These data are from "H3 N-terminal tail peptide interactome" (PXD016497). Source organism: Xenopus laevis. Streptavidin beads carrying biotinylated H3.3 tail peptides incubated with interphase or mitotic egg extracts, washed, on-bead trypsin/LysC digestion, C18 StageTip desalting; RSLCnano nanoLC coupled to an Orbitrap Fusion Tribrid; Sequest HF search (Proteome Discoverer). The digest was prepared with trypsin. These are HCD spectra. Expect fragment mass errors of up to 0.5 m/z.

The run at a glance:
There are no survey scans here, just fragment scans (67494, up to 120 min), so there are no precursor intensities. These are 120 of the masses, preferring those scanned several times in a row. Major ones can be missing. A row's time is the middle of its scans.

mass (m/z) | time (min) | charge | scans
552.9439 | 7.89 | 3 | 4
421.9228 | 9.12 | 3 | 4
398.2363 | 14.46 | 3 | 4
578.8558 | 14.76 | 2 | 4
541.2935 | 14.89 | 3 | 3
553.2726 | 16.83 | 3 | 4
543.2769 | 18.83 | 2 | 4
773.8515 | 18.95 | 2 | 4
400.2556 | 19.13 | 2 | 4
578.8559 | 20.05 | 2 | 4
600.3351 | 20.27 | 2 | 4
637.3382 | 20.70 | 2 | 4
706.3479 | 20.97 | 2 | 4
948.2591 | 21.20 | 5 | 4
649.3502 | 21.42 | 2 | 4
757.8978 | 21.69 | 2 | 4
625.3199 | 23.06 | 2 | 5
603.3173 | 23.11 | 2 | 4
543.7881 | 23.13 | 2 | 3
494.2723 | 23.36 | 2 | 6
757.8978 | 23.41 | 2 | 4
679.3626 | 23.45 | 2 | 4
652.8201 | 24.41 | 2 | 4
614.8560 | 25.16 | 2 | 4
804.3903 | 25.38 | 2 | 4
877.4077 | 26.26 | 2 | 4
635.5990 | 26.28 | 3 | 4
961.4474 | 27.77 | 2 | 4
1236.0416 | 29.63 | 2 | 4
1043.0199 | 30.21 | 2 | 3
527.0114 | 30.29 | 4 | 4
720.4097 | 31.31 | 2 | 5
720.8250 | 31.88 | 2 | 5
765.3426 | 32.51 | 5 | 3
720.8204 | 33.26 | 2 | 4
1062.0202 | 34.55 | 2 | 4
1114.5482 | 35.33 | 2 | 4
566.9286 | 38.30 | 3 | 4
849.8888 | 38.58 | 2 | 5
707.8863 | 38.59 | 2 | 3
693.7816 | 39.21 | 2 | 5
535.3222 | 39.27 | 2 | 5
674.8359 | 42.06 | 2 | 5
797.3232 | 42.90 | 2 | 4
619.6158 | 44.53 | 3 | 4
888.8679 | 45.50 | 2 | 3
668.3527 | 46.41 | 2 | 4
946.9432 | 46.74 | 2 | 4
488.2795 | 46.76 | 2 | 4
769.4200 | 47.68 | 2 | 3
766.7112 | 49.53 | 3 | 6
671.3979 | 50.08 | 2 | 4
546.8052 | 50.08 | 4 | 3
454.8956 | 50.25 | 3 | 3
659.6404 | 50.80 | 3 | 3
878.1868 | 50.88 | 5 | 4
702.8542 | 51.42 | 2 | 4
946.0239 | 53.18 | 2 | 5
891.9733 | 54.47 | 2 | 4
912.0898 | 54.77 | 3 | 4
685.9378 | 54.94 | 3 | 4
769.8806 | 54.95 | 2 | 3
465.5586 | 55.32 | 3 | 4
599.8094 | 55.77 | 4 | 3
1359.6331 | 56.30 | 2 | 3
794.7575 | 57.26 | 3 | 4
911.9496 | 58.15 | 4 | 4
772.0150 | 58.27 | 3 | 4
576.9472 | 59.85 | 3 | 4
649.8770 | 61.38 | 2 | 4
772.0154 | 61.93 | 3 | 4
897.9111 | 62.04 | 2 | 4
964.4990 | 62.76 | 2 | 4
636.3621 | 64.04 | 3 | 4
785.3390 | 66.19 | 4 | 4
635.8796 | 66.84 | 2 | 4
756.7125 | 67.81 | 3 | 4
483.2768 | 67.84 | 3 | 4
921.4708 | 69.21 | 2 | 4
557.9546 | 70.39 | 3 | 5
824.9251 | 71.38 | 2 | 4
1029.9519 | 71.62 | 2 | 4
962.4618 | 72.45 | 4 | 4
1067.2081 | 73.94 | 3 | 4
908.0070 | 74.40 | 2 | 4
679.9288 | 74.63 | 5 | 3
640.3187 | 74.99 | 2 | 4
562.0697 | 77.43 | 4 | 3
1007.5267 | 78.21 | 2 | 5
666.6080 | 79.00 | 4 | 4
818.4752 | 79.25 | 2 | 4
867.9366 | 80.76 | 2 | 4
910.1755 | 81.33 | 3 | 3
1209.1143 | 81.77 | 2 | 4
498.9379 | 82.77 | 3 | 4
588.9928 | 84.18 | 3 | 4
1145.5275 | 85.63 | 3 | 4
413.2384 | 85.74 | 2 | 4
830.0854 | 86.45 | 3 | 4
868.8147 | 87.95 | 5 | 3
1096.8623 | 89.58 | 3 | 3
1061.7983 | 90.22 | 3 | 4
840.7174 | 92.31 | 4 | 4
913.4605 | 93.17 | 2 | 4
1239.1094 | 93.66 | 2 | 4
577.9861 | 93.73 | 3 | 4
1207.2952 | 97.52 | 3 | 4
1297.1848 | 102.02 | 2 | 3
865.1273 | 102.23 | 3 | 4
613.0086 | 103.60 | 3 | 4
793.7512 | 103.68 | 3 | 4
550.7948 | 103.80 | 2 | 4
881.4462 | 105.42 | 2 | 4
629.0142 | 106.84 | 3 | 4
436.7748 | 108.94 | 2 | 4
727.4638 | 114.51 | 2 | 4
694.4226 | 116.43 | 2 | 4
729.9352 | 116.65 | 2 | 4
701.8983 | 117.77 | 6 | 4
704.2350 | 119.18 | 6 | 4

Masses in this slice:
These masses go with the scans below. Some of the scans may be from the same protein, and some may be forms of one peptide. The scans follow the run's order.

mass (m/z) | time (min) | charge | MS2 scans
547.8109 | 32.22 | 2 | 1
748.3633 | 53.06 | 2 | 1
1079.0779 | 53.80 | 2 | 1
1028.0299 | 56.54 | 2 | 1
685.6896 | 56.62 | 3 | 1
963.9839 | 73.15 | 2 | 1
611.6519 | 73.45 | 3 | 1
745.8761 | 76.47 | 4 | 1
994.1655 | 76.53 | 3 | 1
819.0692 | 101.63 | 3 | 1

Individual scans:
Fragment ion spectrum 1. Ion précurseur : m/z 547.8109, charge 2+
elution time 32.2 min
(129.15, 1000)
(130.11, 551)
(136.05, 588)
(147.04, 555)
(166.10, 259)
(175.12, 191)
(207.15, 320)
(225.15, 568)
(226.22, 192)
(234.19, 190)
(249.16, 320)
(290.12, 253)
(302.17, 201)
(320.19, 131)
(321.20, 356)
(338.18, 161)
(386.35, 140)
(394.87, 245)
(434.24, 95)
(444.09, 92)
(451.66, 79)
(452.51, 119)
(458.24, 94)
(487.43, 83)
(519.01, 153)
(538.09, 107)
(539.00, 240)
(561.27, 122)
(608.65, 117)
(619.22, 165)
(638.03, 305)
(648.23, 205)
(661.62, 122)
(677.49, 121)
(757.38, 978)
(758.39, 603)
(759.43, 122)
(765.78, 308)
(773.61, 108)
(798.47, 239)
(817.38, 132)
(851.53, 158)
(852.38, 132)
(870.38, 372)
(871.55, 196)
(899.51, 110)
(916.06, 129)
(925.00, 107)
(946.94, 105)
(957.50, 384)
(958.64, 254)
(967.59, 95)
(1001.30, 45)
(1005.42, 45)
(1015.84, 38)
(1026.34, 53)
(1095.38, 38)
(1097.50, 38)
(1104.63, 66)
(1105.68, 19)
Match: HSIPIIMAGR
Probability: 99%
Runners-up: none found
Identified fragments:
  757.38 y7
  758.39 y7 13C
  225.15 b2
  957.50 y9
  870.38 y8
  958.64 y9 13C
  539.00 prec-H2O(2+)
  871.55 y8 13C
  175.12 y1
  338.18 b3
  320.19 b3-H2O
  434.24 y4
  451.66 b9-H2O(2+)

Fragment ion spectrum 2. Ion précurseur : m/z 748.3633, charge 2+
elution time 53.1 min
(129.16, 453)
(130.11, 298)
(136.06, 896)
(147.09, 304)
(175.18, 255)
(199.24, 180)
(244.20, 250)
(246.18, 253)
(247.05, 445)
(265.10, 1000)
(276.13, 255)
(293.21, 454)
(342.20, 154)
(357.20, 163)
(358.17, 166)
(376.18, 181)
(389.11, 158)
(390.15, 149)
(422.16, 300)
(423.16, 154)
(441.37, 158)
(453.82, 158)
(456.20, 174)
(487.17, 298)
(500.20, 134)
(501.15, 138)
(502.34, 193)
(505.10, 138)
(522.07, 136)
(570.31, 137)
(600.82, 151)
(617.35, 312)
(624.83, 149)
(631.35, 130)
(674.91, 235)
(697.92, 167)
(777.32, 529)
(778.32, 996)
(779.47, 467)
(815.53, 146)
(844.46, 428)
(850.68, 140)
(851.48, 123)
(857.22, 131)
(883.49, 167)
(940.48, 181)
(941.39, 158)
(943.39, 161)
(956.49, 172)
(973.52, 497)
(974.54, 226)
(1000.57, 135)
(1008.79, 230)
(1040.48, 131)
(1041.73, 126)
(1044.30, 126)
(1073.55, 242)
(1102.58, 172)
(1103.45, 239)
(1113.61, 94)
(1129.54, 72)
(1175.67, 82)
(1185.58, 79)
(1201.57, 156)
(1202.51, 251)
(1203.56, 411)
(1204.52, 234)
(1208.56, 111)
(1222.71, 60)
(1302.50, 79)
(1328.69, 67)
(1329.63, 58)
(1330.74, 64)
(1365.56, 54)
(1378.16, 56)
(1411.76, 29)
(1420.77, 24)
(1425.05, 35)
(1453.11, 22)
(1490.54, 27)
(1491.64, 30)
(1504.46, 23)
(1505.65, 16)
Match: EYTEENLDLIEK
Probability: 98%
Runners-up: none found
Identified fragments:
  265.10 a2
  136.06 imm(Y)
  973.52 y8
  293.21 b2
  129.16 y1-H2O
  844.46 y7
  1203.56 y10
  617.35 y5
  147.09 y1
  487.17 y8(2+)
  276.13 y2
  1202.51 b10-H2O
  1204.52 y10 13C
  974.54 y8 13C
  502.34 y4
  376.18 b3-H2O
  1102.58 y9
  956.49 y8-NH3
  389.11 y3
  505.10 b4-H2O
  1185.58 y10-H2O

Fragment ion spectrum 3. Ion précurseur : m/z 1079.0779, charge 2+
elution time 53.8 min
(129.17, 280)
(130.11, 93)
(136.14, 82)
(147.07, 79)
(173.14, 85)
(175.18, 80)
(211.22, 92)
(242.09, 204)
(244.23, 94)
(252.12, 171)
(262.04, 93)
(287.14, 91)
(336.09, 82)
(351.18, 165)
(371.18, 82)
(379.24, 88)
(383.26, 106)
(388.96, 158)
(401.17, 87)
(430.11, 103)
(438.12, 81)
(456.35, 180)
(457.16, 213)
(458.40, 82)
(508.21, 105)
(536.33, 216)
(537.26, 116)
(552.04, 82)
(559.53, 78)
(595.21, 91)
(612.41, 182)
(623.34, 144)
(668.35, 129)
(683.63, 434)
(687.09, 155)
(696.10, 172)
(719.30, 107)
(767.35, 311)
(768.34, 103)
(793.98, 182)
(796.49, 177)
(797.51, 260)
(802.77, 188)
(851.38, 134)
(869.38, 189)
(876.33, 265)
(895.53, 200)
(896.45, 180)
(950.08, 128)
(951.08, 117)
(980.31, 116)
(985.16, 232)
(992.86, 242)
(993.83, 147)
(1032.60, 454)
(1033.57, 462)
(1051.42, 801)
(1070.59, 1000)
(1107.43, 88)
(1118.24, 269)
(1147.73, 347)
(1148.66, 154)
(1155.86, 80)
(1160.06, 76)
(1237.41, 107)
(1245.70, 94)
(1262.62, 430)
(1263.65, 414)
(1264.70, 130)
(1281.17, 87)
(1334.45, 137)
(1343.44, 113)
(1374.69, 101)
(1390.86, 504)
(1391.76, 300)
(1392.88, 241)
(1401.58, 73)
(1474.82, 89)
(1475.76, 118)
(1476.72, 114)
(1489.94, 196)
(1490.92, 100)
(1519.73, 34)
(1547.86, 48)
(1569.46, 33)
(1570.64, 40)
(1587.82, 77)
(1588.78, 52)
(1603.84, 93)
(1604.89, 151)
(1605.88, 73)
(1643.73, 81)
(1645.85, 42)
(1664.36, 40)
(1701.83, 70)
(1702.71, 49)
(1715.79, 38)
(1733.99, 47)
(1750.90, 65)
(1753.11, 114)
Match: ATSFFNVQDDHVIARPLVK
Probability: 99%
Runners-up: none found
Identified fragments:
  1390.86 y12
  1032.60 y9
  683.63 y6
  1262.62 b11 or y11
  1147.73 y10
  767.35 b7
  1391.76 y12 13C
  129.17 y1-H2O
  876.33 y15(2+)
  536.33 b5-H2O
  242.09 b3-H2O
  895.53 b8 or y8
  1489.94 y13
  802.77 y14(2+)
  612.41 y5
  456.35 y4
  796.49 y7
  696.10 y12(2+)
  1148.66 y10 13C
  668.35 b6
  768.34 b7 13C
  1490.92 y13 13C
  1245.70 y11-NH3 or b11-NH3
  1603.84 y14
  1474.82 b13
  379.24 a4
  1107.43 b10-H2O
  173.14 b2
  147.07 y1
  1701.83 b15
  1750.90 y15
  1702.71 b15 13C
  1733.99 y15-NH3

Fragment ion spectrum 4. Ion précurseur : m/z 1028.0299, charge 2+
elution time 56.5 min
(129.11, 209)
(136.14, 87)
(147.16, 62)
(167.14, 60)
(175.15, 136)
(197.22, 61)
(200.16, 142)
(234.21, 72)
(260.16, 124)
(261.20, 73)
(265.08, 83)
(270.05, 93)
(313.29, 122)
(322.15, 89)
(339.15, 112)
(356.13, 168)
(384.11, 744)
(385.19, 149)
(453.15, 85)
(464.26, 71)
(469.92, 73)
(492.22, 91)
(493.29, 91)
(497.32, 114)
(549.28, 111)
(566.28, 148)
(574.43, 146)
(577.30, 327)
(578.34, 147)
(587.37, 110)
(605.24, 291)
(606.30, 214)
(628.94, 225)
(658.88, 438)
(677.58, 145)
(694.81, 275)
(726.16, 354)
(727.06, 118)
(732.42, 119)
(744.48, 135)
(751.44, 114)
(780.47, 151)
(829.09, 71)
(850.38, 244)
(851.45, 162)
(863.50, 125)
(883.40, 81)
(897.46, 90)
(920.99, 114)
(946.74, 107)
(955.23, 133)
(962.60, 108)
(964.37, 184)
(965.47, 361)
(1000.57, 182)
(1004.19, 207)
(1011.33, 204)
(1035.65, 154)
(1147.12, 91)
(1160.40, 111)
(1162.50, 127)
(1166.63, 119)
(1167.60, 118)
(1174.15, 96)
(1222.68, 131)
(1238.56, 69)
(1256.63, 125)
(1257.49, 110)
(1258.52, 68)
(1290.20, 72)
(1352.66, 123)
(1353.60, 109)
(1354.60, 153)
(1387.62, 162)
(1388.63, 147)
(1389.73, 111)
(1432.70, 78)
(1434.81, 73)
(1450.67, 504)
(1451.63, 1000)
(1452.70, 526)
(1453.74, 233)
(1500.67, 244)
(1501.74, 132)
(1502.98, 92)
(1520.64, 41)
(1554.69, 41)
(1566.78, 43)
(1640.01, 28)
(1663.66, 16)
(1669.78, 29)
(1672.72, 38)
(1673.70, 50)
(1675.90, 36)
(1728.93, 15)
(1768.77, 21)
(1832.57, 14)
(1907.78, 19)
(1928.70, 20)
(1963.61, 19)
Match: KVTYIPPPPPDGEDNIFR
Probability: 99%
Runners-up: none found
Identified fragments:
  1450.67 y13
  965.47 y8
  726.16 y13(2+)
  577.30 a5
  605.24 b5
  850.38 y7
  628.94 y11(2+)
  851.45 y7 13C
  677.58 y12(2+)
  200.16 a2
  175.15 y1
  1256.63 y11
  497.32 b9(2+)
  549.28 y4
  587.37 b5-H2O
  1257.49 y11 13C
  492.22 b4
  322.15 y2
  136.14 imm(Y)
  1432.70 y13-H2O
  464.26 a4
  1238.56 y11-H2O

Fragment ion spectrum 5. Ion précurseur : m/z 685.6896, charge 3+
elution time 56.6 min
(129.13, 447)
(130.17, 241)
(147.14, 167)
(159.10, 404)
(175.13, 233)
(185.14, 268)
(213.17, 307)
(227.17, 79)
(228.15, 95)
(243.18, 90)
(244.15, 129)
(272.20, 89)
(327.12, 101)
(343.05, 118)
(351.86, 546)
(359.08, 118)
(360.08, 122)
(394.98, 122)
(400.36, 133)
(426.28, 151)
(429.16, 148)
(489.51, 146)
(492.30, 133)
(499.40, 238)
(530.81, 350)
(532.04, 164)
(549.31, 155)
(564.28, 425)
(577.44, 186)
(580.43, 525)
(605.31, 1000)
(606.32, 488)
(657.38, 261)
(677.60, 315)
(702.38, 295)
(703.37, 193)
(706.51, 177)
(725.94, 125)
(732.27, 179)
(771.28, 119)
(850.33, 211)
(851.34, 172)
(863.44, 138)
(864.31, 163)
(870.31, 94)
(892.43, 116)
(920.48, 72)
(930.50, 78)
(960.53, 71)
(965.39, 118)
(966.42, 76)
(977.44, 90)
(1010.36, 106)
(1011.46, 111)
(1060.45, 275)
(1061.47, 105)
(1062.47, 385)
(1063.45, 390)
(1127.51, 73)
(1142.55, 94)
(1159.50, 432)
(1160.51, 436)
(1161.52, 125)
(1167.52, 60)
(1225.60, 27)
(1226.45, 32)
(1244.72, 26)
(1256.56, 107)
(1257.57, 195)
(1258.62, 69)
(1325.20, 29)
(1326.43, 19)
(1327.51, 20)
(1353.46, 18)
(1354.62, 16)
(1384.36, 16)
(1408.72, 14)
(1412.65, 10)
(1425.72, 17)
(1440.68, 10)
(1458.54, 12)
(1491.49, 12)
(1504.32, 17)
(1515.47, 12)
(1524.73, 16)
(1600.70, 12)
Same neutral mass as scan 4, in a different charge state and at about the same time. The peaks in common include that scan's b5, y1, y4, y7, y8, y11, y12(2+) and y13(2+).
Match: KVTYIPPPPPDGEDNIFR
Probability: 99%
Runners-up: none found
Identified fragments:
  605.31 b5
  351.86 b6(2+)
  580.43 y10(2+)
  606.32 b5 13C
  1159.50 y10
  1062.47 y9
  677.60 y12(2+)
  702.38 b6
  175.13 y1
  850.33 y7
  864.31 y15(2+)
  549.31 y4
  492.30 b4
  400.36 b7(2+)
  725.94 y13(2+)
  965.39 y8
  1256.56 y11
  228.15 b2
  966.42 y8 13C
  1244.72 b12-H2O

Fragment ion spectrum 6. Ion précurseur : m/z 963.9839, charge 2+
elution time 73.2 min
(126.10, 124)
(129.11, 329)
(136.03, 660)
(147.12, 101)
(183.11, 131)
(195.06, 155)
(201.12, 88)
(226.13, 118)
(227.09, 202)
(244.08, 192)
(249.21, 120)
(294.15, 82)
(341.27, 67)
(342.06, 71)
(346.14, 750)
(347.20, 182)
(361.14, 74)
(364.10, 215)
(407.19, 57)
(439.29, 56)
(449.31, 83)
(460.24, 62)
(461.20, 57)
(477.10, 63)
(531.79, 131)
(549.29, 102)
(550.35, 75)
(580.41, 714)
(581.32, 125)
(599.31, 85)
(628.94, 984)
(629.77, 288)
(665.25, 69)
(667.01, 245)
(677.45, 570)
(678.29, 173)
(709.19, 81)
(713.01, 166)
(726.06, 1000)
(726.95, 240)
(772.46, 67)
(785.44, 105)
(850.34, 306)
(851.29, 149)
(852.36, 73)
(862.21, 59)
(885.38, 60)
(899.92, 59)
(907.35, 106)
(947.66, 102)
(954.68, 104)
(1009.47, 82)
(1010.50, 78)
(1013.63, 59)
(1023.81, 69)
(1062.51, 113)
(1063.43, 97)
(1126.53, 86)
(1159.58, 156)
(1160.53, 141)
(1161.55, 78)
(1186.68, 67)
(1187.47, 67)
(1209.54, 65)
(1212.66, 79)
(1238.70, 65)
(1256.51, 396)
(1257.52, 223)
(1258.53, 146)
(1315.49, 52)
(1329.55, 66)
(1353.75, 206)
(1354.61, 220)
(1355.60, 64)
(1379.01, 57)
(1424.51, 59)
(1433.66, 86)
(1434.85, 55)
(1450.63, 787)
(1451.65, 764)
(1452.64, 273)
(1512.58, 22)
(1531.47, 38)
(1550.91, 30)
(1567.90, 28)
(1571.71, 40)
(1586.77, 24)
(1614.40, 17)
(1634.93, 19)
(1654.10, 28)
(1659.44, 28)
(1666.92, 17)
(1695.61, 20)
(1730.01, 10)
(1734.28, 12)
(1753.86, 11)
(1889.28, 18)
Relative to scan 4, this peptide measures about 128.09 Da lighter. Recurring here: that scan's y4, y7, y11, y11(2+), y12(2+), y13 and y13(2+). Shifted by that mass: scan 4's b4 to 364.10 (b3 here), b5 to 477.10 (b4 here).
Match: VTYIPPPPPDGEDNIFR
Probability: 98%
Runners-up: none found
Identified fragments:
  726.06 y13(2+)
  628.94 y11(2+)
  1450.63 y13
  1451.65 y13 13C
  346.14 b3-H2O
  580.41 y10(2+)
  136.03 imm(Y)
  677.45 y12(2+)
  1256.51 y11
  850.34 y7
  1257.52 y11 13C
  1354.61 y12 13C
  364.10 b3
  1353.75 y12
  1159.58 y10
  851.29 y7 13C
  1160.53 y10 13C
  183.11 b2-H2O
  531.79 y9(2+)
  1062.51 y9
  954.68 prec-H2O(2+)
  549.29 y4
  1063.43 y9 13C
  201.12 b2
  1433.66 y13-NH3
  449.31 a4
  477.10 b4
  1434.85 y13-NH3 13C

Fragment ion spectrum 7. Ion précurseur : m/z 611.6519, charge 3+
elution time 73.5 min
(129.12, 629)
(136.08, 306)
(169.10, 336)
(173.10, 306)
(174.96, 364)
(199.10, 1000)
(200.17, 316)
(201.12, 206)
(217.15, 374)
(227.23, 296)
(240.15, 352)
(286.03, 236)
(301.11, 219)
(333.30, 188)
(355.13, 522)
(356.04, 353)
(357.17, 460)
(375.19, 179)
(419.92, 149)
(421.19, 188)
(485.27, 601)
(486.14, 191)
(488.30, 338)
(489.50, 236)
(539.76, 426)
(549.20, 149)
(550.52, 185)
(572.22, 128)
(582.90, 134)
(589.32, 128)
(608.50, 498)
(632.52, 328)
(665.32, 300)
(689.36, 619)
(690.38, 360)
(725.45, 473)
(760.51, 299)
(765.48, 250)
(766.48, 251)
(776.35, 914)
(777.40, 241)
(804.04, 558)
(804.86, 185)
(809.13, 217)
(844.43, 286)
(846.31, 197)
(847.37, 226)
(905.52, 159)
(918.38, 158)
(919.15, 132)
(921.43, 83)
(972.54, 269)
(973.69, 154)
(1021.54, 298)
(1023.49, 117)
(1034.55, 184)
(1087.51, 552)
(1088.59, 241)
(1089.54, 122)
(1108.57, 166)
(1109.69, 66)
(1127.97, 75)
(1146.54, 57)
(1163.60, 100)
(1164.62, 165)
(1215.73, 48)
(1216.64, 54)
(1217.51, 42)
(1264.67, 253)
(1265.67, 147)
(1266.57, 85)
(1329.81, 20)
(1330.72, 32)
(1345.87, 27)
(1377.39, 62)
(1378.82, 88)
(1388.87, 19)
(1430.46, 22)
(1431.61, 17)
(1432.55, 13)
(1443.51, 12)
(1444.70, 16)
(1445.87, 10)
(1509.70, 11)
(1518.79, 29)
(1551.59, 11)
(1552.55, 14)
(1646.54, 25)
Match: TDPAALTEEEINKFVR
Probability: 99%
Runners-up: none found
Identified fragments:
  776.35 y6
  689.36 y11(2+)
  539.76 y14(3+)
  217.15 b2
  174.96 y1
  632.52 y10(2+)
  760.51 y13(2+)
  1264.67 y10
  777.40 y6 13C
  286.03 a3
  809.13 y14(2+)
  421.19 y3
  1034.55 y8
  905.52 y7
  549.20 y4
  1265.67 y10 13C
  1163.60 y9
  1146.54 y9-NH3

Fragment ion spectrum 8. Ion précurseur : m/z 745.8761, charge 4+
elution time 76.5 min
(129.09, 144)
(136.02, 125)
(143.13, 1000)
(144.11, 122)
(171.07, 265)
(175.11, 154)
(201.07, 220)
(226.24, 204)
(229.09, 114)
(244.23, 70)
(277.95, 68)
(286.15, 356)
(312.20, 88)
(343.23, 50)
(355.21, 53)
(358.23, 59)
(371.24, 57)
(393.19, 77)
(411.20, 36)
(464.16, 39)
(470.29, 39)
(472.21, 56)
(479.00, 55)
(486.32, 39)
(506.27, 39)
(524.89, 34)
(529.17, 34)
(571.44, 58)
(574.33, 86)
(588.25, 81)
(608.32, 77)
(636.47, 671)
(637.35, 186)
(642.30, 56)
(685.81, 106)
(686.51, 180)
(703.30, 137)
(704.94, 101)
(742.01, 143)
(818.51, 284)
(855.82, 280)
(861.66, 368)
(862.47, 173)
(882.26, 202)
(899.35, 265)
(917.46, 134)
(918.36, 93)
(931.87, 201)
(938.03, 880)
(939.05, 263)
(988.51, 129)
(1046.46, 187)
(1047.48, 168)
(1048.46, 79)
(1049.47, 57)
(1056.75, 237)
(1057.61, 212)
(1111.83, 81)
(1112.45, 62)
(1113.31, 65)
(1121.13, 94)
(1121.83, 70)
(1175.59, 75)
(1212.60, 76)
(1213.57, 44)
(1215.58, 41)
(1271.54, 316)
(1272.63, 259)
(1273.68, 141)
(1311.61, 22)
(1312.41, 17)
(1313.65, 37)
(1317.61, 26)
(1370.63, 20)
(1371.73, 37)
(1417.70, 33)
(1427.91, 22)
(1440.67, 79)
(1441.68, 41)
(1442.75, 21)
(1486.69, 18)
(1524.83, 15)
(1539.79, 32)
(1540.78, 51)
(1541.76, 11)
Match: GLDIENVQHVINYDVPKEVDEYVHR
Probability: 99%
Runners-up: none found
Identified fragments:
  143.13 a2
  636.47 y10(2+)
  861.66 y21(3+)
  286.15 b3
  1271.54 y10
  818.51 y6 or y20(3+)
  899.35 y22(3+) or y7-H2O
  171.07 b2
  1272.63 y10 13C
  1056.75 y17(2+)
  882.26 y14(2+)
  1046.46 y8
  175.11 y1
  703.30 y5
  917.46 y7
  136.02 imm(Y)
  685.81 y11(2+)
  704.94 y17(3+)
  918.36 y7 13C
  312.20 y2
  574.33 y4
  588.25 y14(3+) or y9(2+)
  393.19 y3-H2O
  642.30 b6
  411.20 y3
  1370.63 y11

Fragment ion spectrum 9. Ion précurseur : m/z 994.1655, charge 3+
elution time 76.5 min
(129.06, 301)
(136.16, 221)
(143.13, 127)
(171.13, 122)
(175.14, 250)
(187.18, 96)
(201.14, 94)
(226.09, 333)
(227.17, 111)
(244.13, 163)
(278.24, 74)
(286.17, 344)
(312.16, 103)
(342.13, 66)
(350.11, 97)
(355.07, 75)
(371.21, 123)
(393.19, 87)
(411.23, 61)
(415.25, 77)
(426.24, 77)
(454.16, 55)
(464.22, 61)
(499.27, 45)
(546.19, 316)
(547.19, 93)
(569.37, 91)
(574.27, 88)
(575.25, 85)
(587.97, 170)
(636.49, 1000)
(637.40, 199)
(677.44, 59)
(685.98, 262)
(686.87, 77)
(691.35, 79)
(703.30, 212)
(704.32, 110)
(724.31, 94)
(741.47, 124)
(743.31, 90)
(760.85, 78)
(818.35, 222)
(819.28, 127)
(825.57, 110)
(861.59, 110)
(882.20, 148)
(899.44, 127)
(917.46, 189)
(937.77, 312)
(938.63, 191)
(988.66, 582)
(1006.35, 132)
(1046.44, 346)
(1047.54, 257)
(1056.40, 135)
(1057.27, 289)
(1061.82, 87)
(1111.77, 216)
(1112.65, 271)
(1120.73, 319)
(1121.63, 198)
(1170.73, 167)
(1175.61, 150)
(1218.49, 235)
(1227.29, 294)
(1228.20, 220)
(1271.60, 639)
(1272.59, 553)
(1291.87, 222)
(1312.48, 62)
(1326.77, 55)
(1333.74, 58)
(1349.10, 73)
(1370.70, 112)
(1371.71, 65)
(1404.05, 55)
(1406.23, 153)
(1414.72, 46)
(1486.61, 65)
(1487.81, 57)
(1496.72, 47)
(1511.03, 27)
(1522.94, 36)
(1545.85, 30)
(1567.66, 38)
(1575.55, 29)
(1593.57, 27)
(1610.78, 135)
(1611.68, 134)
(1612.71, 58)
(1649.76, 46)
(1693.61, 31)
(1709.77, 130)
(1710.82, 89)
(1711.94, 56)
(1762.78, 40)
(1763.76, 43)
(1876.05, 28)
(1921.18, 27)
The same neutral mass as scan 8, at another charge and at about the same time. Recurring here: that scan's y8, y10, y10(2+), y11, y11(2+), y14(2+), y17(2+) and y21(3+).
Match: GLDIENVQHVINYDVPKEVDEYVHR
Probability: 99%
Runners-up: none found
Identified fragments:
  636.49 y10(2+)
  1271.60 y10
  1272.59 y10 13C
  1046.44 y8
  286.17 b3
  1120.73 y18(2+)
  937.77 y23(3+)
  1227.29 y20(2+)
  685.98 y11(2+)
  1047.54 y8 13C
  175.14 y1
  818.35 y6
  1291.87 y21(2+)
  136.16 imm(Y)
  1111.77 y18-H2O(2+)
  703.30 y5
  917.46 y7
  587.97 y9(2+)
  882.20 y14(2+)
  1056.40 y17(2+)
  1610.78 b14
  1611.68 b14 13C
  1006.35 b9
  1709.77 b15
  819.28 y6 13C
  899.44 y7-H2O or y22(3+)
  143.13 a2
  741.47 b7 or y18-H2O(3+)
  371.21 a4 or b7(2+)
  171.13 b2
  1370.70 y11
  861.59 y21(3+)
  704.32 y5 13C
  312.16 y2
  724.31 b7-NH3
  743.31 y12(2+)
  1710.82 b15 13C
  574.27 y4
  393.19 y3-H2O
  1371.71 y11 13C
  411.23 y3
  1763.76 y14 13C
  1762.78 y14
  1876.05 y15

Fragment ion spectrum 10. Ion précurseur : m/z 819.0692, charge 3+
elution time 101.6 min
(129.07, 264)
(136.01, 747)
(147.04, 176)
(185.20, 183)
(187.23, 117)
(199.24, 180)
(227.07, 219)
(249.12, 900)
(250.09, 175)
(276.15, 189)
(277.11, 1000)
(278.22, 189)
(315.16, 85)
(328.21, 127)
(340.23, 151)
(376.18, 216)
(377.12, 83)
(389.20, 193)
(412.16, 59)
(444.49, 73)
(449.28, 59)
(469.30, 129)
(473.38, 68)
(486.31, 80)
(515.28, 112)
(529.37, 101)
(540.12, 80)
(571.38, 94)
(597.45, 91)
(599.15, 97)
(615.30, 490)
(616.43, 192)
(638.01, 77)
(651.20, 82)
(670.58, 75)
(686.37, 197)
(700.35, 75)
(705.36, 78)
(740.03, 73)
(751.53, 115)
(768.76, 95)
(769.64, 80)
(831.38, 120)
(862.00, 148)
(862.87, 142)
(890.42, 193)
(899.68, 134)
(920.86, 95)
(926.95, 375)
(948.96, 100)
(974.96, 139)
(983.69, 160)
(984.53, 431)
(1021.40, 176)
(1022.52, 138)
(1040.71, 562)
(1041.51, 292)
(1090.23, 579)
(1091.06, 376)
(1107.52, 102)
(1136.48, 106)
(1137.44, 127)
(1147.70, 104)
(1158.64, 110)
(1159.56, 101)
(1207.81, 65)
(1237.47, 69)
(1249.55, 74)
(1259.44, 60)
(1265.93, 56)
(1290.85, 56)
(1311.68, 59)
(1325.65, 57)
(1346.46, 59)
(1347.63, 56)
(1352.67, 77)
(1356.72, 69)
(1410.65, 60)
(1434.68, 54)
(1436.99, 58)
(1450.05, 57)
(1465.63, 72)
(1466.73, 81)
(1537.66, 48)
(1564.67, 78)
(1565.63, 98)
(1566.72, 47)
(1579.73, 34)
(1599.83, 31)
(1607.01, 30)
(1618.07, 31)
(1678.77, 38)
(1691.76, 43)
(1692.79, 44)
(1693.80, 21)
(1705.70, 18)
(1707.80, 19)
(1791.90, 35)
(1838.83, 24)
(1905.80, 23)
Match: YLVLDEADRMLDMGFAPEIEK
Probability: 99%
Runners-up: none found
Identified fragments:
  277.11 b2
  249.12 a2
  136.01 imm(Y)
  1090.23 y19(2+)
  1040.71 y18(2+)
  615.30 y5
  129.07 y1-H2O
  376.18 b3
  686.37 y6
  890.42 y8
  389.20 y3
  616.43 y5 13C
  276.15 y2
  1021.40 y9
  147.04 y1
  862.00 y15(2+)
  974.96 y17-H2O(2+)
  1022.52 y9 13C
  1136.48 y10
  1565.63 b13
  768.76 y13(2+)
  920.86 b16(2+)
  705.36 a6
  1249.55 y11
  1434.68 b12
  1566.72 b13 13C

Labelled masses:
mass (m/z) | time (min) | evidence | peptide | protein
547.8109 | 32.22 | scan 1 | HSIPIIMAGR | ddx4
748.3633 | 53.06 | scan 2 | EYTEENLDLIEK | mthfd1.L
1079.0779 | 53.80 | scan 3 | ATSFFNVQDDHVIARPLVK | ddx4
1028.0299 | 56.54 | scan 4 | KVTYIPPPPPDGEDNIFR | ddx4
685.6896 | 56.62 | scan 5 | KVTYIPPPPPDGEDNIFR | ddx4
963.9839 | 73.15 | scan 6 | VTYIPPPPPDGEDNIFR | ddx4
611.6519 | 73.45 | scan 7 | TDPAALTEEEINKFVR | mthfd1.L
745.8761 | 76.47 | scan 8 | GLDIENVQHVINYDVPKEVDEYVHR | ddx4
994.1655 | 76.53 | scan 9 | GLDIENVQHVINYDVPKEVDEYVHR | ddx4
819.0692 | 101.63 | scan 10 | YLVLDEADRMLDMGFAPEIEK | ddx4

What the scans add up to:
- Scans 1, 3, 4, 5, 6, 8, 9 and 10: 6 peptides of Probable ATP-dependent RNA helicase DDX4 (ddx4, Q91372). These scans cover residues 229-246, 303-312, 428-448, 589-613 and 626-644 of its 700 residues.
- Scans 2 and 7: 2 peptides of C-1-tetrahydrofolate synthase, cytoplasmic (mthfd1.L, Q7ZXF4). These scans cover residues 504-519 and 721-732 of its 934 residues.